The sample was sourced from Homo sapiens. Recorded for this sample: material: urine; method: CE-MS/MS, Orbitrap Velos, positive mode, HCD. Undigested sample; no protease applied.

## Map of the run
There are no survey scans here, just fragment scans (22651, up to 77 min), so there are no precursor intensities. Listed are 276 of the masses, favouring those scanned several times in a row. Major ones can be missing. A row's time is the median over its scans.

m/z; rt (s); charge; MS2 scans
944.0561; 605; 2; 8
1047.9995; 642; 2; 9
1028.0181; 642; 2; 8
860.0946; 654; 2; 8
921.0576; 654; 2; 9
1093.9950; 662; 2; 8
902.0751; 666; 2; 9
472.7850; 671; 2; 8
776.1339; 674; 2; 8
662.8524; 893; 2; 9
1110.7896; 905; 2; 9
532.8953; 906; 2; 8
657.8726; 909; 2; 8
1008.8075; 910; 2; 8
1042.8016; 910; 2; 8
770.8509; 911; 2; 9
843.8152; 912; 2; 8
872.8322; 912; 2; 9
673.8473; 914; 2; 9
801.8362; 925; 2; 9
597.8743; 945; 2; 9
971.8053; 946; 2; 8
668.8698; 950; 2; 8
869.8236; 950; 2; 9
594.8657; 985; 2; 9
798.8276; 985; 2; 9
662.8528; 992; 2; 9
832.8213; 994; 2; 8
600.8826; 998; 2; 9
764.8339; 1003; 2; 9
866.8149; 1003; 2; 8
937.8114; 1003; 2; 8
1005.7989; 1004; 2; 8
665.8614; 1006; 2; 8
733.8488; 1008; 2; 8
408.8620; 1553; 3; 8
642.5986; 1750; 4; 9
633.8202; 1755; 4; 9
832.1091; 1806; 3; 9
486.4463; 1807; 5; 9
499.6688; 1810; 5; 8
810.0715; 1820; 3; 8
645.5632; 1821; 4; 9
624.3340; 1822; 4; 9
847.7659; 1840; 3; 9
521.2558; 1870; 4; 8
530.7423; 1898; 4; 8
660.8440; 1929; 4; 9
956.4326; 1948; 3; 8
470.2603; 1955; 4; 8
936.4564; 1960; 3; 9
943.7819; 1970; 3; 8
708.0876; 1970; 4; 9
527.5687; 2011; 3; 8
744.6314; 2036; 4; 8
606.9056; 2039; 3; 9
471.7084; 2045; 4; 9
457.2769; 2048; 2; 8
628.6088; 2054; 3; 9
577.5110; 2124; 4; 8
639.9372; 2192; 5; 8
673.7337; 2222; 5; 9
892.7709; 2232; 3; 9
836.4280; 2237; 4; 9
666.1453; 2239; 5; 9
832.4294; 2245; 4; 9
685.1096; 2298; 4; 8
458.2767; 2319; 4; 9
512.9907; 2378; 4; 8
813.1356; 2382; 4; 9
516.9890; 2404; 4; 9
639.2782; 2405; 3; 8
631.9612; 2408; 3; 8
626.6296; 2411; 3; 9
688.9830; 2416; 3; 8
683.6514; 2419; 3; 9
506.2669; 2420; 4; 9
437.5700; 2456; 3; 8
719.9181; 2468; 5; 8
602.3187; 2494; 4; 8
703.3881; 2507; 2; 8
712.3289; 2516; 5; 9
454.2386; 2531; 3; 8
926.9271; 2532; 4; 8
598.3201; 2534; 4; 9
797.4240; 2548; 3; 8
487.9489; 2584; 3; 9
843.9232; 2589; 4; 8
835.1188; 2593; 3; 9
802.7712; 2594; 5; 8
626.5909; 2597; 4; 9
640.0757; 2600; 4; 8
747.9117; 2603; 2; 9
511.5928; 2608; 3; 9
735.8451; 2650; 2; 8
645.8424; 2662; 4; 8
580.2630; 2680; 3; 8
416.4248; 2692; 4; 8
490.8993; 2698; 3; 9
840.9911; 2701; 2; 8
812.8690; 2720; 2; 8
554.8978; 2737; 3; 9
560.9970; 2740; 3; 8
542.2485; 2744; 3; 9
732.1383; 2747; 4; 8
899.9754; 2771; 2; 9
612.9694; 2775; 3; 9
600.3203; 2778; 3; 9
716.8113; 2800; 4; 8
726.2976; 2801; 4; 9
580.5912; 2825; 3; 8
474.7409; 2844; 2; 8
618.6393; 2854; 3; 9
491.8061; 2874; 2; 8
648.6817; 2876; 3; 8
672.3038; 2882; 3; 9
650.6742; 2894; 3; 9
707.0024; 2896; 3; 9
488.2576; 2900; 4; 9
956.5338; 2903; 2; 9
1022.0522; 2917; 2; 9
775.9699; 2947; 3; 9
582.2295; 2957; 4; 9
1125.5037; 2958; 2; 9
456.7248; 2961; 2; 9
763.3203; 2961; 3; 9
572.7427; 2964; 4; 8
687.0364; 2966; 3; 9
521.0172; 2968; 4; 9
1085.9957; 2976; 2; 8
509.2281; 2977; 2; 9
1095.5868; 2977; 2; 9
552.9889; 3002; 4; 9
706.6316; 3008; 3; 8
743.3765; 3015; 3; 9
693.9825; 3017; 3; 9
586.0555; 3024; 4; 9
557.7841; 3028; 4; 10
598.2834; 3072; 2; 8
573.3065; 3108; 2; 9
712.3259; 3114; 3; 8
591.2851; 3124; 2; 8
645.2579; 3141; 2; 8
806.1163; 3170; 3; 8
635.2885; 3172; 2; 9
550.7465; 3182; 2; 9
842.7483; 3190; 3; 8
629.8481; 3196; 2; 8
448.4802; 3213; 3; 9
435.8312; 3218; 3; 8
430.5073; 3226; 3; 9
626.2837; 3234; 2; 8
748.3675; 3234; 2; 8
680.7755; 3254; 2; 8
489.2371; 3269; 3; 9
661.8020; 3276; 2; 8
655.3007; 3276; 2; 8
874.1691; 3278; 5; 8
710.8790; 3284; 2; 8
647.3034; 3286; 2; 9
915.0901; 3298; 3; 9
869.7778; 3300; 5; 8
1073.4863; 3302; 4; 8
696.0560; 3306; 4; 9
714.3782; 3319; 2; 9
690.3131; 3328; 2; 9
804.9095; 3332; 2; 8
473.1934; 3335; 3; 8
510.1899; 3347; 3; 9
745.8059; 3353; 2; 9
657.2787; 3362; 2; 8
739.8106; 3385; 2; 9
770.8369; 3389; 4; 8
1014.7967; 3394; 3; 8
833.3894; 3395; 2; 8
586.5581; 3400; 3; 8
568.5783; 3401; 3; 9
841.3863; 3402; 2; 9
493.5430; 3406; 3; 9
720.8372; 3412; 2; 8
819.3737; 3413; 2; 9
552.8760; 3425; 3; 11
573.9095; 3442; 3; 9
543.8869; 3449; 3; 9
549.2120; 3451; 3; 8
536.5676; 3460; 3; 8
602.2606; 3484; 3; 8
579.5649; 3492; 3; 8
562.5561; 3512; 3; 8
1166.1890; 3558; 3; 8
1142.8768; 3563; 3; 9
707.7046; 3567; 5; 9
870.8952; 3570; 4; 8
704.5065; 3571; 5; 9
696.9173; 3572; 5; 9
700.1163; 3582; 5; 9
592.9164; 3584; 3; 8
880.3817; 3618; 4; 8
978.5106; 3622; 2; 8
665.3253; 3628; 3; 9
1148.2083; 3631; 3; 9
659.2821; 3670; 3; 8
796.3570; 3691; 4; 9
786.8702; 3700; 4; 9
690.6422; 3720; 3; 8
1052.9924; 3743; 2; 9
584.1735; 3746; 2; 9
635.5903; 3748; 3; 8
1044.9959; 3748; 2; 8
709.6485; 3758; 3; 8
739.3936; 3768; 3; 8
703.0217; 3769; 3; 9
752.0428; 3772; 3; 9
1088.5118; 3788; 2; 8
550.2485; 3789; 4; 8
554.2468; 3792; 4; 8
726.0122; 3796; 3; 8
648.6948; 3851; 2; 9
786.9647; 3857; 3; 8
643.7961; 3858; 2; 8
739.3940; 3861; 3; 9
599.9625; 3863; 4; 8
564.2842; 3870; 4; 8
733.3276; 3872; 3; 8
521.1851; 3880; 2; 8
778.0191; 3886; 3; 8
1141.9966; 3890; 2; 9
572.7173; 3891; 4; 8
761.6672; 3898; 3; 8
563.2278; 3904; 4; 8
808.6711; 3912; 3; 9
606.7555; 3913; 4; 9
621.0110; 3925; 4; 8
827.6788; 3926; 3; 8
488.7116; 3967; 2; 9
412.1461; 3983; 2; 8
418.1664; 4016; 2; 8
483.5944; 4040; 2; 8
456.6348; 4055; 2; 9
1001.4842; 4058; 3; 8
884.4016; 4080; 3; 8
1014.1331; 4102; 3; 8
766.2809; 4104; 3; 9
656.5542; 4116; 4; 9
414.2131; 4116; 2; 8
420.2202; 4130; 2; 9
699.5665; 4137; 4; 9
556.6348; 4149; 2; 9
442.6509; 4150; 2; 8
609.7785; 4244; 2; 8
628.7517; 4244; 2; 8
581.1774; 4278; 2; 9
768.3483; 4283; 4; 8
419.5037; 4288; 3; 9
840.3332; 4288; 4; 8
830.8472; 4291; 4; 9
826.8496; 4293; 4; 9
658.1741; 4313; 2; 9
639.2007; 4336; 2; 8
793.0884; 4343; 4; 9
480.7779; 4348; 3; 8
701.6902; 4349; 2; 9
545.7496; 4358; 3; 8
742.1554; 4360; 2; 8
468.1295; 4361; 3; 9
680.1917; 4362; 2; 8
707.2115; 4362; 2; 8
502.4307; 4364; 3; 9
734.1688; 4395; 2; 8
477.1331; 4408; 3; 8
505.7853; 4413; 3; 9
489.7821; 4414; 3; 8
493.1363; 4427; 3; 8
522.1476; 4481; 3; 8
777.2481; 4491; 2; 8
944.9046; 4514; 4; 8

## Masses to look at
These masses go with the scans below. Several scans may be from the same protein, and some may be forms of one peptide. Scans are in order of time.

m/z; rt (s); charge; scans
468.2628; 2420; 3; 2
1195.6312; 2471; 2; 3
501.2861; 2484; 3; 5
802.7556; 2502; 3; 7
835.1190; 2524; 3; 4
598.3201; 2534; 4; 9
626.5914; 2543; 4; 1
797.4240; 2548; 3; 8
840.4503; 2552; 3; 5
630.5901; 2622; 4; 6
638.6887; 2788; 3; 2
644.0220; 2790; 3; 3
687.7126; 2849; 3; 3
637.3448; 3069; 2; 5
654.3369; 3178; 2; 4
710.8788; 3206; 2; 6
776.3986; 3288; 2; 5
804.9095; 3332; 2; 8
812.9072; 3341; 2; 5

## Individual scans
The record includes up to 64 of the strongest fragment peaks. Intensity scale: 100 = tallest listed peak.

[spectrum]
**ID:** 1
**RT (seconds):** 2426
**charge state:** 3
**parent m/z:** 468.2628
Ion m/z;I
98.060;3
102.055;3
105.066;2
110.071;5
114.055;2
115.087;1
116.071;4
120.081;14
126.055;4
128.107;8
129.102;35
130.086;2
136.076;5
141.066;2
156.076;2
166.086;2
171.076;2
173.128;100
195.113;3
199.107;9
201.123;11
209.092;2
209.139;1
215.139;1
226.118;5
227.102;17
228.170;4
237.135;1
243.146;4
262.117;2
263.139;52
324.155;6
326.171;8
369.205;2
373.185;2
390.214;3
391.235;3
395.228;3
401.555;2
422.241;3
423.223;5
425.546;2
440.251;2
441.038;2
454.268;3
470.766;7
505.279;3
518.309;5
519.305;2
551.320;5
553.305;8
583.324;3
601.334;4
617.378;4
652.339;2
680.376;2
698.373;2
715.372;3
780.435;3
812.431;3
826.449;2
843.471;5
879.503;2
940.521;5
Sequence: SIPPEVKFNKPF
Estimated probability: 99%
From: Alpha-1-antitrypsin (SERPINA1, P01009)
Marked peaks: a2 = 173.13; y2 = 263.14; internal-PE = 227.10; imm(F) = 120.08; b2 = 201.12; internal-PE-CO = 199.11; internal-PEV = 326.17; y9^2+ = 553.31; internal-PPE = 324.16; internal-KFNK = 518.31; internal-PPEVK = 551.32; internal-PPEV = 423.22; internal-VK = 228.17; internal-PEVKF = 601.33; internal-NK = 243.15; b4 = 395.23; internal-PP = 195.11; imm(E) = 102.06; internal-PEVK = 454.27; internal-KFN = 390.21; internal-PEVKFN = 715.37; y4 = 505.28; y6 = 780.44; y3 = 391.24; y10^3+ = 401.56; y5 = 652.34; internal-FN = 262.12; y7 = 879.50; y7^2+ = 440.25; y1 = 166.09; y9^3+ = 369.21; internal-PE-H2O = 209.09

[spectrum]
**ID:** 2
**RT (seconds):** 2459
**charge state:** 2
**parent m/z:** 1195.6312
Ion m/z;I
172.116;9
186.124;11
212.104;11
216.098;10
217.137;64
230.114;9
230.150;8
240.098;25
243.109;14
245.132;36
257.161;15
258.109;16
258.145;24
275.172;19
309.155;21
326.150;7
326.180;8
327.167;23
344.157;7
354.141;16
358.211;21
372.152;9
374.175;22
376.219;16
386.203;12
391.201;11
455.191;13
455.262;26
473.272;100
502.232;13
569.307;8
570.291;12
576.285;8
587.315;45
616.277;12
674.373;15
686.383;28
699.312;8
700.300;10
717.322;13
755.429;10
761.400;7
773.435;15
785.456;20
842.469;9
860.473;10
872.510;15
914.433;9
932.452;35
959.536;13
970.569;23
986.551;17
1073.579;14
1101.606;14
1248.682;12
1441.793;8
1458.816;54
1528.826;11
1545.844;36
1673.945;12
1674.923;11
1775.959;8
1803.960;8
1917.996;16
Sequence: MIEQNTKSPLFMGKVVNPTQK
Estimated probability: 99%
From: Alpha-1-antitrypsin (SERPINA1, P01009)
Marked peaks: y4 = 473.27; a2 = 217.14; y13 = 1458.82; y5 = 587.32; b2 = 245.13; y14 = 1545.84; b8 = 932.45; y6 = 686.38; y4-H2O = 455.26; internal-EQ-H2O = 240.10; y2-NH3 = 258.15; y9 = 970.57; internal-PTQ = 327.17; b3 = 374.18; internal-PTQ-H2O = 309.16; y3-H2O = 358.21; y7 = 785.46; y2 = 275.17; internal-EQ = 258.11; y3 = 376.22; internal-EQN-H2O = 354.14; b17 = 1918.00; internal-PLFMGK = 674.37; y2-H2O = 257.16; y14^2+ = 773.44; y19^2+ = 1073.58; internal-QN = 243.11; y10 = 1101.61; b6 = 717.32; b4 = 502.23; y11 = 1248.68; b5 = 616.28; y15 = 1673.95; y5-NH3 = 570.29; internal-NP = 212.10; internal-GK = 186.12; y14-NH3 = 1528.83; internal-NT = 216.10; b6-NH3 = 700.30; b8-H2O = 914.43; internal-TQ = 230.11; internal-EQN = 372.15; y13-NH3 = 1441.79; y5-H2O = 569.31; a16 = 1775.96; b16 = 1803.96; internal-TK = 230.15; b6-H2O = 699.31; internal-QNT = 344.16

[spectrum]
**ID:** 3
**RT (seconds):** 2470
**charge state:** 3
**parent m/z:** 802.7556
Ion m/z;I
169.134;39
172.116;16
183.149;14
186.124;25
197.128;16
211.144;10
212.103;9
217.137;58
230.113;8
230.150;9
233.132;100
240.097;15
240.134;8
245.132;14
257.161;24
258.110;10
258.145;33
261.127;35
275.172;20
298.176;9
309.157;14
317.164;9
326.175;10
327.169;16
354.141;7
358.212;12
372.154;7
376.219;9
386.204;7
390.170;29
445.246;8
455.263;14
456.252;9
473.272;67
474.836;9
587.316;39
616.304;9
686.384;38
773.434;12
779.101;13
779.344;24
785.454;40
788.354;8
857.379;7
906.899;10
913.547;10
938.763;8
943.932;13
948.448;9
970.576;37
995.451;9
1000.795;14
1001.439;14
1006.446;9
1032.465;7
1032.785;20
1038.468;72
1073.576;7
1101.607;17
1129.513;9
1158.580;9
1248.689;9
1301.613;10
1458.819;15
Against scan 2, this peptide measures about 16.00 Da heavier. Shared peaks include that scan's y6, y7, y9, y10, y11, y13, y14^2+ and y19^2+. Moved by the same mass: that scan's b2 to 261.13, b3 to 390.17, b8 to 948.45.
Sequence: M(+15.99)IEQNTKSPLFMGKVVNPTQK
Estimated probability: 99%
From: Alpha-1-antitrypsin (SERPINA1, P01009)
Marked peaks: a2 = 233.13; y4 = 473.27; y7 = 785.45; y5 = 587.32; y6 = 686.38; y9 = 970.58; b2 = 261.13; y2-NH3 = 258.15; b3 = 390.17; internal-GK = 186.12; y2-H2O = 257.16; y2 = 275.17; y10 = 1101.61; internal-PTQ = 327.17; b2-CH4SO = 197.13; y13 = 1458.82; internal-EQ-H2O = 240.10; internal-PTQ-H2O = 309.16; internal-PL-CO = 183.15; y4-H2O = 455.26; y3-H2O = 358.21; y14^2+ = 773.43; internal-EQ = 258.11; y8 = 913.55; internal-PL = 211.14; y3 = 376.22; b10 = 1158.58; internal-TK = 230.15; y11 = 1248.69; internal-NP = 212.10; internal-SPL = 298.18; internal-MGK = 317.16; b8 = 948.45; internal-TQ = 230.11; internal-SPLF = 445.25; internal-EQN = 372.15; y19^2+ = 1073.58; internal-EQN-H2O = 354.14

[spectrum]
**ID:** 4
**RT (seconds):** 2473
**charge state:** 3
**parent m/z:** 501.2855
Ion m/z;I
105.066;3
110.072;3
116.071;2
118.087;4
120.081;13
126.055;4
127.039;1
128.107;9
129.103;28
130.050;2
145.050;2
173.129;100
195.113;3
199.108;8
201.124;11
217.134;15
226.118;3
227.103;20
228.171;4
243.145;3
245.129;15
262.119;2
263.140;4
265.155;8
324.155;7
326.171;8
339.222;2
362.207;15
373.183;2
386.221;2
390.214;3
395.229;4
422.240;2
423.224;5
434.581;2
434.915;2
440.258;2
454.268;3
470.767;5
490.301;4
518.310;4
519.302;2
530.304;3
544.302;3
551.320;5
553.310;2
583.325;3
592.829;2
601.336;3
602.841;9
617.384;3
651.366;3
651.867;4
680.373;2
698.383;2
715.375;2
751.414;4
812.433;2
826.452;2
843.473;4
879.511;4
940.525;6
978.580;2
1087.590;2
Relative to scan 1, this peptide measures about 99.07 Da heavier. The peaks in common include scan 1's b2 and b4. Moved by the same mass: that scan's y1 to 265.16 (y2 here), y2 to 362.21 (y3 here), y3 to 490.30 (y4 here), y5 to 751.41 (y6 here), y6 to 879.51 (y7 here).
Sequence: SIPPEVKFNKPFV
Estimated probability: 99%
From: Alpha-1-antitrypsin (SERPINA1, P01009)
Marked peaks: a2 = 173.13; internal-PE = 227.10; internal-PF = 245.13; internal-PF-CO = 217.13; y3 = 362.21; imm(F) = 120.08; b2 = 201.12; y10^2+ = 602.84; internal-PE-CO = 199.11; internal-PEV = 326.17; y2 = 265.16; internal-PPE = 324.16; internal-PPEV = 423.22; internal-PPEVK = 551.32; internal-KFNK = 518.31; y1 = 118.09; b4 = 395.23; internal-VK = 228.17; y4 = 490.30; y6 = 751.41; y11^2+ iso1 = 651.87; y7 = 879.51; internal-PP = 195.11; internal-PEVK = 454.27; y11^2+ = 651.37; internal-KFN = 390.21; internal-PEVKF = 601.34; internal-NK = 243.15; internal-PPEVKF = 698.38; y8 = 978.58; internal-PEVKFN = 715.38; y11^3+ iso1 = 434.92; y7^2+ = 440.26; y11^3+ = 434.58; internal-FN = 262.12

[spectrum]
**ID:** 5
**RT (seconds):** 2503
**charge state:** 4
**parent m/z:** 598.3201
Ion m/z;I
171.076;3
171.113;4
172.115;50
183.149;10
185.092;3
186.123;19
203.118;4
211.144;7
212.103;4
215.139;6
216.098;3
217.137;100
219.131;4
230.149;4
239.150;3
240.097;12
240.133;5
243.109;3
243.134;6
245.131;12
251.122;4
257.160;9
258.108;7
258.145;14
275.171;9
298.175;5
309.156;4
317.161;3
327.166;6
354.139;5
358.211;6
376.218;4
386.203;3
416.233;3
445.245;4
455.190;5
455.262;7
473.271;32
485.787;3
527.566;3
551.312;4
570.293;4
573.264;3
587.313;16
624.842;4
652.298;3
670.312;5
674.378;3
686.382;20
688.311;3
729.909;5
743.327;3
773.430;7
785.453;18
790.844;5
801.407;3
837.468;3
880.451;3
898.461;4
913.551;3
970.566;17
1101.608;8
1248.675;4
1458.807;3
Same neutral mass as scan 2, in a different charge state. The peaks in common include that scan's y5, y6, y7, y9, y10, y11, y13 and y14^2+.
Sequence: MIEQNTKSPLFMGKVVNPTQK
Estimated probability: 99%
From: Alpha-1-antitrypsin (SERPINA1, P01009)
Marked peaks: a2 = 217.14; y4 = 473.27; y6 = 686.38; internal-GK = 186.12; y7 = 785.45; y9 = 970.57; y5 = 587.31; y2-NH3 = 258.15; b2 = 245.13; internal-EQ-H2O = 240.10; internal-PL-CO = 183.15; y2 = 275.17; y2-H2O = 257.16; y10 = 1101.61; internal-PL = 211.14; y14^2+ = 773.43; internal-EQ = 258.11; y4-H2O = 455.26; internal-IE-CO = 215.14; y3-H2O = 358.21; internal-PTQ = 327.17; internal-IE = 243.13; y13^2+ = 729.91; internal-SPL = 298.18; internal-PTQ-H2O = 309.16; y3 = 376.22; internal-NP = 212.10; internal-SPLF = 445.25; y11 = 1248.68; internal-TK = 230.15; y11^2+ = 624.84; y5-NH3 = 570.29; y10^2+ = 551.31; internal-MGK = 317.16; y13 = 1458.81; internal-MGKV = 416.23; y8 = 913.55; y15^2+ = 837.47; internal-NT = 216.10; y9^2+ = 485.79; internal-QN = 243.11; internal-SP = 185.09

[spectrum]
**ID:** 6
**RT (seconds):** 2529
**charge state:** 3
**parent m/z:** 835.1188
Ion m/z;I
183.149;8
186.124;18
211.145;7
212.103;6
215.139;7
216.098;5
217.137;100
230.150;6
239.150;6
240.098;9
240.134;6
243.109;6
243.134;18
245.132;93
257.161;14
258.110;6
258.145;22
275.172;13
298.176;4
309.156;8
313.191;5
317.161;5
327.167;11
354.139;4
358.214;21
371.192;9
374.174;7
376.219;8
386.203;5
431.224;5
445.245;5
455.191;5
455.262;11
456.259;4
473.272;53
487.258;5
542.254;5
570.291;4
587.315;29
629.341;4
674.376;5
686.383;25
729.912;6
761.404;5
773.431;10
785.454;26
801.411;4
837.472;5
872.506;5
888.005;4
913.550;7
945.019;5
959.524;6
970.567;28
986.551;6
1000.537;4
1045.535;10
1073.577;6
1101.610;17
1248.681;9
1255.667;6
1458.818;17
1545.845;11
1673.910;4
Relative to scan 5, the neutral mass is about 113.08 Da heavier. The peaks in common include that scan's y8, y9, y10, y11, y13, y13^2+, y14^2+ and y15^2+. Moved by the same mass: scan 5's b2 to 358.21 (b3 here).
Sequence: LMIEQNTKSPLFMGKVVNPTQK
Estimated probability: 99%
From: Alpha-1-antitrypsin (SERPINA1, P01009)
Marked peaks: a2 = 217.14; b2 = 245.13; y4 = 473.27; y5 = 587.32; y9 = 970.57; y7 = 785.45; y6 = 686.38; y2-NH3 = 258.15; b3 = 358.21; internal-IE = 243.13; internal-GK = 186.12; y13 = 1458.82; y10 = 1101.61; y2-H2O = 257.16; y2 = 275.17; y4-H2O = 455.26; internal-PTQ = 327.17; y14 = 1545.85; y14^2+ = 773.43; b9 = 1045.54; y11 = 1248.68; internal-IEQ = 371.19; internal-EQ-H2O = 240.10; internal-PL-CO = 183.15; internal-PTQ-H2O = 309.16; y3 = 376.22; internal-MIE = 374.17; y8 = 913.55; internal-IE-CO = 215.14; internal-PL = 211.15; internal-EQ = 258.11; b11 = 1255.67; internal-TK = 230.15; internal-NP = 212.10; y19^2+ = 1073.58; internal-QN = 243.11; y13^2+ = 729.91; b4 = 487.26; y15^2+ = 837.47; internal-SPLF = 445.25; y17^2+ = 945.02; internal-NT = 216.10; internal-NTKS = 431.22; y18-NH3^2+ = 1000.54; y16^2+ = 888.01; y5-NH3 = 570.29; internal-SPL = 298.18

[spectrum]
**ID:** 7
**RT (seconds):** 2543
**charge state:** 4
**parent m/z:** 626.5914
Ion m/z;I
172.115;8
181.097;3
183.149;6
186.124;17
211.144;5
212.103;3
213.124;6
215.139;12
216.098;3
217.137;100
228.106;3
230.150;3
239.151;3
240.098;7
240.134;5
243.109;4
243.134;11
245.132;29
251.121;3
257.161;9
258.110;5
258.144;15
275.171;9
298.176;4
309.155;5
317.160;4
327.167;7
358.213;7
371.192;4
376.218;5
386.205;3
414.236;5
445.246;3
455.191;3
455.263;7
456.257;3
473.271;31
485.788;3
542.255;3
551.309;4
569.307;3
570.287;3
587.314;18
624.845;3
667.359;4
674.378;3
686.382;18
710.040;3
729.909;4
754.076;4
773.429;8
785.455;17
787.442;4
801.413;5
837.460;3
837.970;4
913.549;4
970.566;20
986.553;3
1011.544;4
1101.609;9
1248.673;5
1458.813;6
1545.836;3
Same neutral mass as scan 6, in a different charge state and at about the same time. Shared peaks include that scan's y8, y9, y10, y11, y13, y13^2+, y14 and y14^2+.
Sequence: LMIEQNTKSPLFMGKVVNPTQK
Estimated probability: 99%
From: Alpha-1-antitrypsin (SERPINA1, P01009)
Marked peaks: a2 = 217.14; y4 = 473.27; b2 = 245.13; y9 = 970.57; y5 = 587.31; y6 = 686.38; y7 = 785.46; internal-GK = 186.12; y2-NH3 = 258.14; internal-IE-CO = 215.14; internal-IE = 243.13; y10 = 1101.61; y2-H2O = 257.16; y2 = 275.17; y14^2+ = 773.43; internal-EQ-H2O = 240.10; b3 = 358.21; y4-H2O = 455.26; internal-PTQ = 327.17; y13 = 1458.81; internal-PL-CO = 183.15; internal-PL = 211.14; internal-TKSP = 414.24; y11 = 1248.67; y3 = 376.22; internal-PTQ-H2O = 309.16; internal-EQ = 258.11; y13^2+ = 729.91; internal-QN = 243.11; y10^2+ = 551.31; internal-SPL = 298.18; internal-IEQ = 371.19; y8 = 913.55; internal-TK = 230.15; y14 = 1545.84; y11^2+ = 624.85; y5-H2O = 569.31; internal-NP = 212.10; b19^3+ = 710.04; y5-NH3 = 570.29; y9^2+ = 485.79; internal-NT = 216.10; internal-SPLF = 445.25

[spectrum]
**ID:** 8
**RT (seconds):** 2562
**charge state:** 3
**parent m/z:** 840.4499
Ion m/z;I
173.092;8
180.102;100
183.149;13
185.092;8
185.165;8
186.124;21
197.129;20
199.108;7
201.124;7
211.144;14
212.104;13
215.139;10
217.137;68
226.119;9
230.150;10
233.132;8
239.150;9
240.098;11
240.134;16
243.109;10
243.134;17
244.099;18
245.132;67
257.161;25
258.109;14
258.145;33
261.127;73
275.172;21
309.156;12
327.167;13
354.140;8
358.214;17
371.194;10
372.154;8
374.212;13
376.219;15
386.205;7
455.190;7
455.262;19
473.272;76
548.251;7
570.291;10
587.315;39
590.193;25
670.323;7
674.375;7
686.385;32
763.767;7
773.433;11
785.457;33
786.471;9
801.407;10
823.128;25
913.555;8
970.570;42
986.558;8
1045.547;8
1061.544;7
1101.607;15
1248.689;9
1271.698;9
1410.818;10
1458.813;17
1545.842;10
Against scan 7, the neutral mass is about 15.99 Da heavier. The peaks in common include that scan's y7, y8, y9, y10, y11, y13, y14 and y14^2+. Shifted by that mass: scan 7's b2 to 261.13, b3 to 374.21.
Sequence: LM(+15.99)IEQNTKSPLFMGKVVNPTQK
Estimated probability: 99%
From: Alpha-1-antitrypsin (SERPINA1, P01009)
Marked peaks: y3-NH3^2+ = 180.10; y4 = 473.27; b2 = 261.13; y9 = 970.57; y5 = 587.32; y7 = 785.46; y2-NH3 = 258.15; y6 = 686.39; y2-H2O = 257.16; y2 = 275.17; internal-GK = 186.12; b2-CH4SO = 197.13; y4-H2O = 455.26; y13 = 1458.81; internal-IE = 243.13; y3-H2O = 358.21; y10 = 1101.61; y3 = 376.22; internal-PL = 211.14; internal-EQ = 258.11; internal-NP = 212.10; internal-PTQ = 327.17; internal-PL-CO = 183.15; b3 = 374.21; internal-PTQ-H2O = 309.16; y14^2+ = 773.43; internal-EQ-H2O = 240.10; internal-QN = 243.11; y14 = 1545.84; y5-NH3 = 570.29; internal-IEQ = 371.19; internal-TK = 230.15; internal-IE-CO = 215.14; y11 = 1248.69; internal-SP = 185.09; y8 = 913.56; internal-EQN-H2O = 354.14; internal-EQN = 372.15; a2 = 233.13; internal-PT = 199.11; b9 = 1061.54; internal-PLFMGK = 674.38

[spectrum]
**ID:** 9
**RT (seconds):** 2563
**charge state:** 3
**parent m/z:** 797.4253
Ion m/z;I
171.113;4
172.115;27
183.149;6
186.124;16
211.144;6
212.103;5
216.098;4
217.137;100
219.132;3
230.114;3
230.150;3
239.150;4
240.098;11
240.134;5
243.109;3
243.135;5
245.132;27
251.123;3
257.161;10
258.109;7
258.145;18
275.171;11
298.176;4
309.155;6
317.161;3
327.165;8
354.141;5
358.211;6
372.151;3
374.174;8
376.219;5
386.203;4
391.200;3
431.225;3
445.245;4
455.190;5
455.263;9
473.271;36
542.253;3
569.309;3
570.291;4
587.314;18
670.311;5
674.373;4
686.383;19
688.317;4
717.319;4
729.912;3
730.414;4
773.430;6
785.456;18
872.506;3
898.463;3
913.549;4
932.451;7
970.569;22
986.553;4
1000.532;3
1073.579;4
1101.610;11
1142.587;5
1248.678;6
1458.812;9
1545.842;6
The same neutral mass as scan 5, at another charge. The peaks in common include scan 5's y7, y8, y9, y10, y11, y13, y13^2+ and y14^2+.
Sequence: MIEQNTKSPLFMGKVVNPTQK
Estimated probability: 99%
From: Alpha-1-antitrypsin (SERPINA1, P01009)
Marked peaks: a2 = 217.14; y4 = 473.27; b2 = 245.13; y9 = 970.57; y6 = 686.38; y7 = 785.46; y5 = 587.31; y2-NH3 = 258.15; internal-GK = 186.12; y10 = 1101.61; y2 = 275.17; internal-EQ-H2O = 240.10; y2-H2O = 257.16; y4-H2O = 455.26; y13 = 1458.81; b3 = 374.17; internal-PTQ = 327.17; b8 = 932.45; internal-EQ = 258.11; internal-PL-CO = 183.15; y3-H2O = 358.21; y11 = 1248.68; y14^2+ = 773.43; internal-PTQ-H2O = 309.16; y14 = 1545.84; internal-PL = 211.14; b10 = 1142.59; y3 = 376.22; internal-EQN-H2O = 354.14; internal-IE = 243.14; internal-NP = 212.10; y8 = 913.55; y19^2+ = 1073.58; internal-SPL = 298.18; b6 = 717.32; y13^2+ iso1 = 730.41; internal-SPLF = 445.25; internal-PLFMGK = 674.37; y5-NH3 = 570.29; internal-NT = 216.10; internal-TK = 230.15; y13^2+ = 729.91; internal-NTKS = 431.23; internal-EQN = 372.15; y5-H2O = 569.31; y18-NH3^2+ = 1000.53; internal-TQ = 230.11; internal-QN = 243.11

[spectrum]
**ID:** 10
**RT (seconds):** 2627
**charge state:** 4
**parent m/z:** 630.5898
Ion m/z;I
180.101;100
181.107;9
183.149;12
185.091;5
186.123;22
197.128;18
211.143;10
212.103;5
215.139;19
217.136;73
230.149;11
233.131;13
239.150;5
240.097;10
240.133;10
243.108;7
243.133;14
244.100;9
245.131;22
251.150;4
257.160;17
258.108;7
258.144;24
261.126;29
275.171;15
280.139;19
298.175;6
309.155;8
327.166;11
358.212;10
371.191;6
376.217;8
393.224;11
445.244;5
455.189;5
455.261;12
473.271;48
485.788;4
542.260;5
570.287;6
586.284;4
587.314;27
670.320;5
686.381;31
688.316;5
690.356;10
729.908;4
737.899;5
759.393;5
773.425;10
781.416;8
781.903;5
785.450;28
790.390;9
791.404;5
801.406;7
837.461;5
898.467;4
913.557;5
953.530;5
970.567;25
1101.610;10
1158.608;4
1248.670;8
Same neutral mass as scan 8, in a different charge state. Shared peaks include that scan's y4, y5, y6, y7, y9, y10, y11 and y14^2+.
Sequence: LM(+15.99)IEQNTKSPLFMGKVVNPTQK
Estimated probability: 99%
From: Alpha-1-antitrypsin (SERPINA1, P01009)
Marked peaks: y3-NH3^2+ = 180.10; y4 = 473.27; y6 = 686.38; b2 = 261.13; y7 = 785.45; y5 = 587.31; y9 = 970.57; y2-NH3 = 258.14; internal-GK = 186.12; internal-IE-CO = 215.14; b2-CH4SO = 197.13; y2-H2O = 257.16; y2 = 275.17; internal-IE = 243.13; a2 = 233.13; internal-PL-CO = 183.15; y4-H2O = 455.26; y7^2+ = 393.22; internal-PTQ = 327.17; internal-TK = 230.15; y3-H2O = 358.21; internal-EQ-H2O = 240.10; internal-PL = 211.14; y14^2+ = 773.43; y10 = 1101.61; y3 = 376.22; internal-PTQ-H2O = 309.16; y11 = 1248.67; internal-QN = 243.11; internal-EQ = 258.11; internal-SPL = 298.18; y5-NH3 = 570.29; internal-IEQ = 371.19; internal-NP = 212.10; y9-NH3 = 953.53; internal-SP = 185.09; internal-SPLF = 445.24; y9^2+ = 485.79; y13^2+ = 729.91

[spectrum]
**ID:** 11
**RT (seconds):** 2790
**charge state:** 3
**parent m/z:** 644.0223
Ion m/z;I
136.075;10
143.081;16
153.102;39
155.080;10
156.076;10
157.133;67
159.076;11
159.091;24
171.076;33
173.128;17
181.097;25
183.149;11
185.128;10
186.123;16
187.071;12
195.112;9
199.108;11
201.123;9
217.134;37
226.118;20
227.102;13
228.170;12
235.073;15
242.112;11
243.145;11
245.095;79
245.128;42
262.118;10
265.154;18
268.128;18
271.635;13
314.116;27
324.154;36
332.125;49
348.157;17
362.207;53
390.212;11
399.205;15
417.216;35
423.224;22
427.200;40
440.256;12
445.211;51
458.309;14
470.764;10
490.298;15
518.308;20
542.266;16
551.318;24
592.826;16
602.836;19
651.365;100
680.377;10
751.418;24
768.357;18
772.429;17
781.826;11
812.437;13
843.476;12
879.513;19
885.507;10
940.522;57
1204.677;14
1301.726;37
Relative to scan 4, the neutral mass is about 428.21 Da heavier. The peaks in common include that scan's y2, y3, y4, y6, y7, y7^2+, y10^2+ and y11^2+.
Sequence: AIPM(+15.99)SIPPEVKFNKPFV
Estimated probability: 99%
From: Alpha-1-antitrypsin (SERPINA1, P01009)
Marked peaks: y11^2+ = 651.37; a2 = 157.13; y3 = 362.21; internal-IPM(+15.99)S = 445.21; internal-PM(+15.99)S = 332.13; y11 = 1301.73; internal-PPE = 324.15; internal-PM(+15.99)S-H2O = 314.12; y6 = 751.42; internal-PPEVK = 551.32; internal-PPEV = 423.22; internal-KFNK = 518.31; y10^2+ = 602.84; y7 = 879.51; y2 = 265.15; internal-M(+15.99)SI = 348.16; internal-PM(+15.99)SIP = 542.27; y4 = 490.30; y10 = 1204.68; y7^2+ = 440.26; internal-KFN = 390.21; b2 = 185.13

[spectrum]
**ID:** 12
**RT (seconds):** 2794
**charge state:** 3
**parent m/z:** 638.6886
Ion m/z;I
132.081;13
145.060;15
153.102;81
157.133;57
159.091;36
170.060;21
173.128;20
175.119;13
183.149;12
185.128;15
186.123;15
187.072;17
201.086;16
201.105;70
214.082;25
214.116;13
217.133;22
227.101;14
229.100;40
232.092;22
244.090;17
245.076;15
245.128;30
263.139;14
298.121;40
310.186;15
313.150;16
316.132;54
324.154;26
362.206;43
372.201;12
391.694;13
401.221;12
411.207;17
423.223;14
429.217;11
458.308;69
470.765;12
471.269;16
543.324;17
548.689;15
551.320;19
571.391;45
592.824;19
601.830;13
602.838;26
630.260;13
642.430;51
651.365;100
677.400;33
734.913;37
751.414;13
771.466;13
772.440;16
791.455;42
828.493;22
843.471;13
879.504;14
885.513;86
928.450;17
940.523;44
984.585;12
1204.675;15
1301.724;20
Against scan 11, the neutral mass is about 16.00 Da lighter. Shared peaks include scan 11's b2, y3, y6, y7, y10, y10^2+, y11 and y11^2+.
Sequence: AIPMSIPPEVKFNKPFV
Estimated probability: 90%
From: Alpha-1-antitrypsin (SERPINA1, P01009)
Marked peaks: y11^2+ = 651.37; a2 = 157.13; y3 = 362.21; y10^2+ = 602.84; y11 = 1301.72; y10 = 1204.68; b2 = 185.13; y7 = 879.50; y6 = 751.41
Probably mixed in: WGKVNVDEVGGEALGRLL, 3+, precursor 638.01. Ions: b3 = 372.20; y4 = 458.31; b4 = 471.27; y5 = 571.39; y6 = 642.43; y7 = 771.47; y8 = 828.49; y9 = 885.51; b8 = 928.45; y10 = 984.59

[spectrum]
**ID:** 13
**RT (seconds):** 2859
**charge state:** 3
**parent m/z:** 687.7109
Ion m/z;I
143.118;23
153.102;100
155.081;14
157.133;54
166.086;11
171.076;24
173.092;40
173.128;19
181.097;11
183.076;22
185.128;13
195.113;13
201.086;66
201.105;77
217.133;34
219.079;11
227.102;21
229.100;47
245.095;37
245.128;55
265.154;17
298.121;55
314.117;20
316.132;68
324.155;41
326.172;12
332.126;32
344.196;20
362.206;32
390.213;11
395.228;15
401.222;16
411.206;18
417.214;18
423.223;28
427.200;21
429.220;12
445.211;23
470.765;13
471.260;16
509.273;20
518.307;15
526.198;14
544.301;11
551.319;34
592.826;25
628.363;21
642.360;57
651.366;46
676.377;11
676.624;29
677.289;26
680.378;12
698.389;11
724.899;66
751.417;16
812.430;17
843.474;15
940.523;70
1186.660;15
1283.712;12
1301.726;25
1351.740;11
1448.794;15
Against scan 12, this peptide measures about 147.07 Da heavier. Shared peaks include scan 12's b2. Moved by the same mass, divided by the ion's charge: that scan's y3 to 509.27 (y4 here), y10 to 1351.74 (y11 here), y10^2+ to 676.38 (y11^2+ here), y11 to 1448.79 (y12 here), y11^2+ to 724.90 (y12^2+ here).
Sequence: AIPMSIPPEVKFNKPFVF
Estimated probability: 90%
From: Alpha-1-antitrypsin (SERPINA1, P01009)
Marked peaks: y12^2+ = 724.90; a2 = 157.13; y4 = 509.27; y2 = 265.15; y6 = 751.42; y12 = 1448.79; b2 = 185.13; y11^2+ = 676.38; y1 = 166.09; y11 = 1351.74

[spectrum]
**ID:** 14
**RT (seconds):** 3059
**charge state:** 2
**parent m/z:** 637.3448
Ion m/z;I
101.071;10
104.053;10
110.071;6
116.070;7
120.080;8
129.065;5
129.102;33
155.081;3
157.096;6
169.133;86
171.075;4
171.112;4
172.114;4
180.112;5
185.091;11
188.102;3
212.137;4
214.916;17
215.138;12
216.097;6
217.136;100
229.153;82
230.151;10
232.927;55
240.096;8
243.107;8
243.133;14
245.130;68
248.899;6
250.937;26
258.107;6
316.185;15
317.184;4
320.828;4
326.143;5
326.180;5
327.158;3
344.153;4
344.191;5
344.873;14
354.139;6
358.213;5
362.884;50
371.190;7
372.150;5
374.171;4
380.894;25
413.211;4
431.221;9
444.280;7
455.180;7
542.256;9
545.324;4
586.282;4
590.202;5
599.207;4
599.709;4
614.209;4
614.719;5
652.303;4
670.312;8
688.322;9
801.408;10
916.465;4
Compared with scan 6, this peptide measures about 1229.66 Da lighter. Shared peaks include that scan's b2 and b3. Moved by the same mass: that scan's y13 to 229.15 (y2 here), y14 to 316.19 (y3 here).
Sequence: LMIEQNTKSPL
Estimated probability: 90%
From: Alpha-1-antitrypsin (SERPINA1, P01009)
Marked peaks: a2 = 217.14; y2 = 229.15; b2 = 245.13; y3 = 316.19; imm(Q) = 101.07; imm(M) = 104.05; internal-NTKS = 431.22; y4 = 444.28; internal-IEQ = 371.19; internal-EQN-H2O = 354.14; internal-NTK-H2O = 326.18; internal-NTK = 344.19; internal-EQN = 372.15; internal-QNT-H2O = 326.14; b3 = 358.21; y8 = 916.47; internal-QNT = 344.15; y5 = 545.32; internal-MIE = 374.17

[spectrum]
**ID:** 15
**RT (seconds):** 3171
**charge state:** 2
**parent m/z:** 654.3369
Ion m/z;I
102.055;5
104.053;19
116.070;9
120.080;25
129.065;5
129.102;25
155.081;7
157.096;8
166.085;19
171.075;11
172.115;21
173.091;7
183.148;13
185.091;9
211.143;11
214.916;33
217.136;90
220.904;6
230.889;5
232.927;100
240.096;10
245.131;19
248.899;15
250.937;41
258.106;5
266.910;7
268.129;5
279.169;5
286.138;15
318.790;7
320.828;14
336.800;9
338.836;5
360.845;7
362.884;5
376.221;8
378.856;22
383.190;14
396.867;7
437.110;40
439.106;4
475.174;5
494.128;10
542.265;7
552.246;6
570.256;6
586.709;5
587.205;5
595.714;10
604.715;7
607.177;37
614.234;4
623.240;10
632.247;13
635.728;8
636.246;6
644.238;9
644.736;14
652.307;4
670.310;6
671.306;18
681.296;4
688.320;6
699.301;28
Sequence: not identified

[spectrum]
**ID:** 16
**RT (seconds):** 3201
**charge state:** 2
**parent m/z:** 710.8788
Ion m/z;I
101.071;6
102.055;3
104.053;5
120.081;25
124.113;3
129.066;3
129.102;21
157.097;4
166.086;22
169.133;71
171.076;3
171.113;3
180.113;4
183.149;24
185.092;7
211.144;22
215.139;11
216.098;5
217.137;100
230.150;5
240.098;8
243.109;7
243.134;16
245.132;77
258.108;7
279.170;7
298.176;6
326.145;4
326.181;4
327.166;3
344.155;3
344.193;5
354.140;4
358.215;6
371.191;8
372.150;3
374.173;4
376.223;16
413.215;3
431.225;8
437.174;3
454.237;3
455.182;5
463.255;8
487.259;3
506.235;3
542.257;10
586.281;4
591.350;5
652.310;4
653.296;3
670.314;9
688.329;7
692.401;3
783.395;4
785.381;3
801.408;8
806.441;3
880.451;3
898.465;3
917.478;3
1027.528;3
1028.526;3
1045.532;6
Compared with scan 14, this peptide measures about 147.07 Da heavier. Recurring here: scan 14's b2 and b3. Moved by the same mass: scan 14's y2 to 376.22 (y3 here), y3 to 463.26 (y4 here), y4 to 591.35 (y5 here), y5 to 692.40 (y6 here).
Sequence: LMIEQNTKSPLF
Estimated probability: 99%
From: Alpha-1-antitrypsin (SERPINA1, P01009)
Marked peaks: a2 = 217.14; b2 = 245.13; imm(F) = 120.08; internal-PL-CO = 183.15; y1 = 166.09; internal-PL = 211.14; y3 = 376.22; internal-IE = 243.13; internal-IE-CO = 215.14; y4 = 463.26; internal-IEQ = 371.19; internal-NTKS = 431.23; internal-EQ-H2O = 240.10; internal-EQ = 258.11; internal-SP = 185.09; y2 = 279.17; internal-QN = 243.11; b3 = 358.22; b9 = 1045.53; internal-SPL = 298.18; imm(Q) = 101.07; imm(M) = 104.05; internal-TK = 230.15; y5 = 591.35; internal-NTK = 344.19; internal-NT = 216.10; internal-EQN-H2O = 354.14; internal-NTK-H2O = 326.18; internal-SP-CO = 157.10; internal-MIE = 374.17; internal-QNT-H2O = 326.15; internal-EQN = 372.15; internal-QNT = 344.16; y6 = 692.40; b4 = 487.26; y8-NH3 = 917.48; y7 = 806.44; imm(E) = 102.06; b9-H2O iso1 = 1028.53; b9-H2O = 1027.53

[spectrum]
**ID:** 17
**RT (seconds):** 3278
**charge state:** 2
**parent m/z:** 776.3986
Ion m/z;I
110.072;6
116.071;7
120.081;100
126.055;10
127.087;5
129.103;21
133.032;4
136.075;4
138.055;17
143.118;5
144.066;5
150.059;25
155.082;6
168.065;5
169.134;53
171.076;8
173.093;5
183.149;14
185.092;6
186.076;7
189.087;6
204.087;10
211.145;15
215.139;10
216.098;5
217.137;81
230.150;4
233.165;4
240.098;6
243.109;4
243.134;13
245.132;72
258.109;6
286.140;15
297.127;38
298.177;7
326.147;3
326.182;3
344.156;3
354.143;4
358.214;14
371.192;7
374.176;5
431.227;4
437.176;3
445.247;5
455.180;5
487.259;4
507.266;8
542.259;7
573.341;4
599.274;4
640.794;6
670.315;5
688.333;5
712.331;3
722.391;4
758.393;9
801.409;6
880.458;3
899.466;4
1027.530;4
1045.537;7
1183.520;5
Relative to scan 16, the neutral mass is about 131.04 Da heavier. Recurring here: that scan's b2, b3, b4 and b9. Moved by the same mass: that scan's y1 to 297.13 (y2 here), y3 to 507.27 (y4 here), y5 to 722.39 (y6 here).
Sequence: LMIEQNTKSPLFM
Estimated probability: 99%
From: Alpha-1-antitrypsin (SERPINA1, P01009)
Marked peaks: imm(F) = 120.08; a2 = 217.14; b2 = 245.13; y2 = 297.13; y1 = 150.06; internal-PL = 211.15; internal-PL-CO = 183.15; b3 = 358.21; internal-IE = 243.13; internal-IE-CO = 215.14; y4 = 507.27; internal-SPL = 298.18; b9 = 1045.54; internal-IEQ = 371.19; internal-EQ = 258.11; internal-EQ-H2O = 240.10; internal-SP = 185.09; internal-SPLF = 445.25; internal-MIE = 374.18; internal-NT = 216.10; b4 = 487.26; y6 = 722.39; internal-NTKS = 431.23; internal-QN = 243.11; b9-H2O = 1027.53; internal-TK = 230.15; b6-NH3 = 712.33; internal-QNT-H2O = 326.15; internal-QNT = 344.16

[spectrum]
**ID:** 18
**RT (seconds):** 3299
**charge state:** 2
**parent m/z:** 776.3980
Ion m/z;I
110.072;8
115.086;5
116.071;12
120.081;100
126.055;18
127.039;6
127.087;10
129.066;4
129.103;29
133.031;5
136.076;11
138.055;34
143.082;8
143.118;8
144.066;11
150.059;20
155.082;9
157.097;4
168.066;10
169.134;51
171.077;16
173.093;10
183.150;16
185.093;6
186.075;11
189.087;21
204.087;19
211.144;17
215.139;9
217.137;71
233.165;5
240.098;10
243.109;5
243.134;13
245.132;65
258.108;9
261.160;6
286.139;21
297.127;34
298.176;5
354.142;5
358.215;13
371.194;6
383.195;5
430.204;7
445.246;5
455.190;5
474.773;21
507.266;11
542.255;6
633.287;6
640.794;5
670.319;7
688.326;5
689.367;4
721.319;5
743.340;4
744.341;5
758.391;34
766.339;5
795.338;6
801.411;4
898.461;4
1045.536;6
Same precursor as scan 17 and at about the same time. Recurring here: scan 17's b2, b3, b9, y1, y2 and y4.
Sequence: LMIEQNTKSPLFM
Estimated probability: 90%
From: Alpha-1-antitrypsin (SERPINA1, P01009)
Marked peaks: imm(F) = 120.08; a2 = 217.14; b2 = 245.13; y2 = 297.13; y1 = 150.06; b3 = 358.22; y4 = 507.27; b9 = 1045.54; internal-IEQ = 371.19; internal-SPL = 298.18; internal-SPLF = 445.25

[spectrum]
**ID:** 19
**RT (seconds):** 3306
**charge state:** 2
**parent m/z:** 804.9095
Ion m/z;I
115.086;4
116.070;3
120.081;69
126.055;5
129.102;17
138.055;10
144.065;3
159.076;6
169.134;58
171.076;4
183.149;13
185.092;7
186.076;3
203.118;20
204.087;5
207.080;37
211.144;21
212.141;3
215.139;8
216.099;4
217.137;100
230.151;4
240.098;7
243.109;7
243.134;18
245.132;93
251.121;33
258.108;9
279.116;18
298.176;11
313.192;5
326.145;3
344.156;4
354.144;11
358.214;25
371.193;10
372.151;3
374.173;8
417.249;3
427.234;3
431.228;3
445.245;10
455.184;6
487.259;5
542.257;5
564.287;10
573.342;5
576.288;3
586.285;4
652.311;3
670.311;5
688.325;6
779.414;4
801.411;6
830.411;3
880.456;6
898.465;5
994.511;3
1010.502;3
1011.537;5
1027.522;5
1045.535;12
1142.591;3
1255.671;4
Relative to scan 17, this peptide measures about 57.02 Da heavier. The peaks in common include scan 17's b2, b3, b4 and b9. Moved by the same mass: that scan's y1 to 207.08 (y2 here), y2 to 354.14 (y3 here), y4 to 564.29 (y5 here), y6 to 779.41 (y7 here).
Sequence: LMIEQNTKSPLFMG
Estimated probability: 99%
From: Alpha-1-antitrypsin (SERPINA1, P01009)
Marked peaks: a2 = 217.14; b2 = 245.13; imm(F) = 120.08; y2 = 207.08; internal-FM-CO = 251.12; b3 = 358.21; internal-PL = 211.14; internal-FM = 279.12; internal-IE = 243.13; internal-PL-CO = 183.15; b9 = 1045.54; y3 = 354.14; internal-SPL = 298.18; y5 = 564.29; internal-SPLF = 445.25; internal-IEQ = 371.19; internal-EQ = 258.11; internal-IE-CO = 215.14; internal-MIE = 374.17; internal-SP = 185.09; internal-EQ-H2O = 240.10; internal-QN = 243.11; y8 = 880.46; b9-H2O = 1027.52; b4 = 487.26; b11 = 1255.67; internal-TK = 230.15; internal-QNT = 344.16; internal-NT = 216.10; y7 = 779.41; internal-NTKS = 431.23; y9 = 994.51; b7 = 830.41; internal-EQN = 372.15; internal-TK-H2O = 212.14; b10 = 1142.59; internal-QNT-H2O = 326.15

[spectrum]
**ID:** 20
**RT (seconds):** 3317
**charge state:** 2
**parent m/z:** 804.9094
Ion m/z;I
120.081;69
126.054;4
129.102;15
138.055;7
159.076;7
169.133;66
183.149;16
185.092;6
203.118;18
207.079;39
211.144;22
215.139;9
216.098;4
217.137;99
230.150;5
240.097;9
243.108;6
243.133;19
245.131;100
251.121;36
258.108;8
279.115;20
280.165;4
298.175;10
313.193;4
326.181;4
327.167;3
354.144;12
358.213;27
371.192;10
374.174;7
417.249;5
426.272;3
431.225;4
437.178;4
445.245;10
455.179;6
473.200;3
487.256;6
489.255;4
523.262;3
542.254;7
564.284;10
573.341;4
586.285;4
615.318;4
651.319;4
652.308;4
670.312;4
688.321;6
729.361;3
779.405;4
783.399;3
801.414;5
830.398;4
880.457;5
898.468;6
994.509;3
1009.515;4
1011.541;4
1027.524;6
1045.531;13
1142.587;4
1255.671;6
Same precursor as scan 19 and at about the same time. The peaks in common include that scan's b10, b11, y2, y3, y5, y7, y8 and y9.
Sequence: LMIEQNTKSPLFMG
Estimated probability: 99%
From: Alpha-1-antitrypsin (SERPINA1, P01009)
Marked peaks: b2 = 245.13; a2 = 217.14; imm(F) = 120.08; y2 = 207.08; internal-FM-CO = 251.12; b3 = 358.21; internal-PL = 211.14; internal-FM = 279.12; internal-IE = 243.13; internal-PL-CO = 183.15; b9 = 1045.53; y3 = 354.14; y5 = 564.28; internal-IEQ = 371.19; internal-SPL = 298.18; internal-SPLF = 445.25; internal-IE-CO = 215.14; internal-EQ-H2O = 240.10; internal-EQ = 258.11; internal-MIE = 374.17; b11 = 1255.67; b4 = 487.26; internal-QN = 243.11; internal-SP = 185.09; b9-H2O = 1027.52; y8 = 880.46; internal-TK = 230.15; internal-NT = 216.10; y7 = 779.41; b7 = 830.40; internal-SPL-H2O = 280.17; b10 = 1142.59; y6 = 651.32; internal-NTKS = 431.23; internal-PLFM = 489.26; b5 = 615.32; internal-KSPL = 426.27; internal-EQNT = 473.20; b6 = 729.36; b9^2+ = 523.26; y9 = 994.51

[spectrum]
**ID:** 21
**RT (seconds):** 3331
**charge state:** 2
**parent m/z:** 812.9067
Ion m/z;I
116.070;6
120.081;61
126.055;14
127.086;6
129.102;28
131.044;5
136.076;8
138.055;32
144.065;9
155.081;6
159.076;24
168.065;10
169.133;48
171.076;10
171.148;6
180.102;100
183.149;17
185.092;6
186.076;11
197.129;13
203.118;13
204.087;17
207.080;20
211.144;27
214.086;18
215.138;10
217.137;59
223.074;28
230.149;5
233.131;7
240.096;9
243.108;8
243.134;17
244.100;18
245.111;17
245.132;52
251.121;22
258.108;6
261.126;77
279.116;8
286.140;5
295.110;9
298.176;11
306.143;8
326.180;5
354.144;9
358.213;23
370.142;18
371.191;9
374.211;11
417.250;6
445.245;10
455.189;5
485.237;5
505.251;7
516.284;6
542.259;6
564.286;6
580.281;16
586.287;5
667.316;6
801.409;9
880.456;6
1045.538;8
Compared with scan 19, this peptide measures about 15.99 Da heavier. Recurring here: that scan's b2, b3 and b9. Shifted by that mass: that scan's y2 to 223.07, y3 to 370.14, y5 to 580.28.
Sequence: LMIEQNTKSPLFM(+15.99)G
Estimated probability: 65%
Could also be: LM(+15.99)IEQNTKSPLFMG 25%
Too few site-determining ions to place the modification firmly.
From: Alpha-1-antitrypsin (SERPINA1, P01009)
Marked peaks for the leading candidate: imm(F) = 120.08; a2 = 217.14; b2 = 245.13; y2 = 223.07; y2-CH4SO = 159.08; b3 = 358.21; y3 = 370.14; y5 = 580.28; internal-SPL = 298.18; internal-SPLF = 445.25; internal-IEQ = 371.19; y3-CH4SO = 306.14; b9 = 1045.54; internal-PLFM(+15.99) = 505.25; y5-CH4SO = 516.28; y6 = 667.32; internal-IEQN = 485.24

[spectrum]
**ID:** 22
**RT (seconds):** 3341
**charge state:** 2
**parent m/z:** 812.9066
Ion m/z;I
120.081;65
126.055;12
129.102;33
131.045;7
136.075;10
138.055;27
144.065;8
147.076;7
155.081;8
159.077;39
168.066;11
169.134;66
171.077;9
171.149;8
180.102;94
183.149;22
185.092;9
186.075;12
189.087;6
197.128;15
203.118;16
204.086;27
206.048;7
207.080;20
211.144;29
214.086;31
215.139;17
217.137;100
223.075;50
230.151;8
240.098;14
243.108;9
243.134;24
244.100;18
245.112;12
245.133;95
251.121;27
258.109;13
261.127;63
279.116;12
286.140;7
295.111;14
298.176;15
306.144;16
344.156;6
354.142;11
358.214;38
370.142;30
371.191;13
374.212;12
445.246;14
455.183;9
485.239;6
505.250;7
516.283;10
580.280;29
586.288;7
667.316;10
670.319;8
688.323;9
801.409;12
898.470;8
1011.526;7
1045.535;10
Relative to scan 19, this peptide measures about 15.99 Da heavier. Shared peaks include that scan's b2, b3 and b9. Moved by the same mass: that scan's y2 to 223.08, y3 to 370.14, y5 to 580.28.
Sequence: LMIEQNTKSPLFM(+15.99)G
Estimated probability: 90%
From: Alpha-1-antitrypsin (SERPINA1, P01009)
Marked peaks: a2 = 217.14; b2 = 245.13; imm(F) = 120.08; y2 = 223.08; y2-CH4SO = 159.08; b3 = 358.21; y3 = 370.14; y5 = 580.28; y3-CH4SO = 306.14; internal-SPL = 298.18; internal-SPLF = 445.25; internal-IEQ = 371.19; y5-CH4SO = 516.28; b9 = 1045.54; y6 = 667.32; internal-PLFM(+15.99) = 505.25; internal-QNT = 344.16; internal-IEQN = 485.24

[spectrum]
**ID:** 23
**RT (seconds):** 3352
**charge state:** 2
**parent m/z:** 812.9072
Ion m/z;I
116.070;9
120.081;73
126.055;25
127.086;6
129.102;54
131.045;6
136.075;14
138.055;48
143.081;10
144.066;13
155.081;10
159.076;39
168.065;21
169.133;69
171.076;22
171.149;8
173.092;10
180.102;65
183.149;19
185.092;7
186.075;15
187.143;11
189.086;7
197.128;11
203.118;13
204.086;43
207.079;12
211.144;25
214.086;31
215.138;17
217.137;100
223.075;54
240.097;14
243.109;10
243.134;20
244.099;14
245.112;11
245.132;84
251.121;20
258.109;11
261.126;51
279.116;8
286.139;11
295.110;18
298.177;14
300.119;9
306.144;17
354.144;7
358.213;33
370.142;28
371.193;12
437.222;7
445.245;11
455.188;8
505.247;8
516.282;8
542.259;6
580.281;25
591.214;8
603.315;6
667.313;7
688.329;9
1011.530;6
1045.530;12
The same precursor as scan 22 and at about the same time. The peaks in common include scan 22's b2, b3, b9, y2, y3, y5 and y6.
Sequence: LMIEQNTKSPLFM(+15.99)G
Estimated probability: 90%
From: Alpha-1-antitrypsin (SERPINA1, P01009)
Marked peaks: a2 = 217.14; b2 = 245.13; imm(F) = 120.08; y2 = 223.08; y2-CH4SO = 159.08; b3 = 358.21; y3 = 370.14; y5 = 580.28; y3-CH4SO = 306.14; internal-SPL = 298.18; internal-IEQ = 371.19; b9 = 1045.53; internal-SPLF = 445.25; y5-CH4SO = 516.28; internal-PLFM(+15.99) = 505.25; y6 = 667.31; y6-CH4SO = 603.32

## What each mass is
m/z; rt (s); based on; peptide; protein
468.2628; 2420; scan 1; SIPPEVKFNKPF; SERPINA1
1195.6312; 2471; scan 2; MIEQNTKSPLFMGKVVNPTQK; SERPINA1
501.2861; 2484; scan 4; SIPPEVKFNKPFV; SERPINA1
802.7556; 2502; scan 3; M(+15.99)IEQNTKSPLFMGKVVNPTQK; SERPINA1
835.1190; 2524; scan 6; LMIEQNTKSPLFMGKVVNPTQK; SERPINA1
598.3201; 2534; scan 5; MIEQNTKSPLFMGKVVNPTQK; SERPINA1
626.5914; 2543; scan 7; LMIEQNTKSPLFMGKVVNPTQK; SERPINA1
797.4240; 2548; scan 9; MIEQNTKSPLFMGKVVNPTQK; SERPINA1
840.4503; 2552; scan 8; LM(+15.99)IEQNTKSPLFMGKVVNPTQK; SERPINA1
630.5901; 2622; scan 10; LM(+15.99)IEQNTKSPLFMGKVVNPTQK; SERPINA1
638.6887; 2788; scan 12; AIPMSIPPEVKFNKPFV; SERPINA1
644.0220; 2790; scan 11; AIPM(+15.99)SIPPEVKFNKPFV; SERPINA1
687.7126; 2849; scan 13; AIPMSIPPEVKFNKPFVF; SERPINA1
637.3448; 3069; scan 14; LMIEQNTKSPL; SERPINA1
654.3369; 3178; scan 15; unassigned; -
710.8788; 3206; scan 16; LMIEQNTKSPLF; SERPINA1
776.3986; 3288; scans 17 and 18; LMIEQNTKSPLFM; SERPINA1
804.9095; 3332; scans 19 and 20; LMIEQNTKSPLFMG; SERPINA1
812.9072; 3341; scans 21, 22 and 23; LMIEQNTKSPLFM(+15.99)G; SERPINA1

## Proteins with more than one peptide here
- Scans 1, 2, 3, 4, 5, 6, 7, 8, 9, 10, 11, 12, 13, 14, 16, 17, 18, 19, 20, 21, 22 and 23: 10 peptides of Alpha-1-antitrypsin (SERPINA1, P01009). These scans cover residues 379-418 of its 418 residues.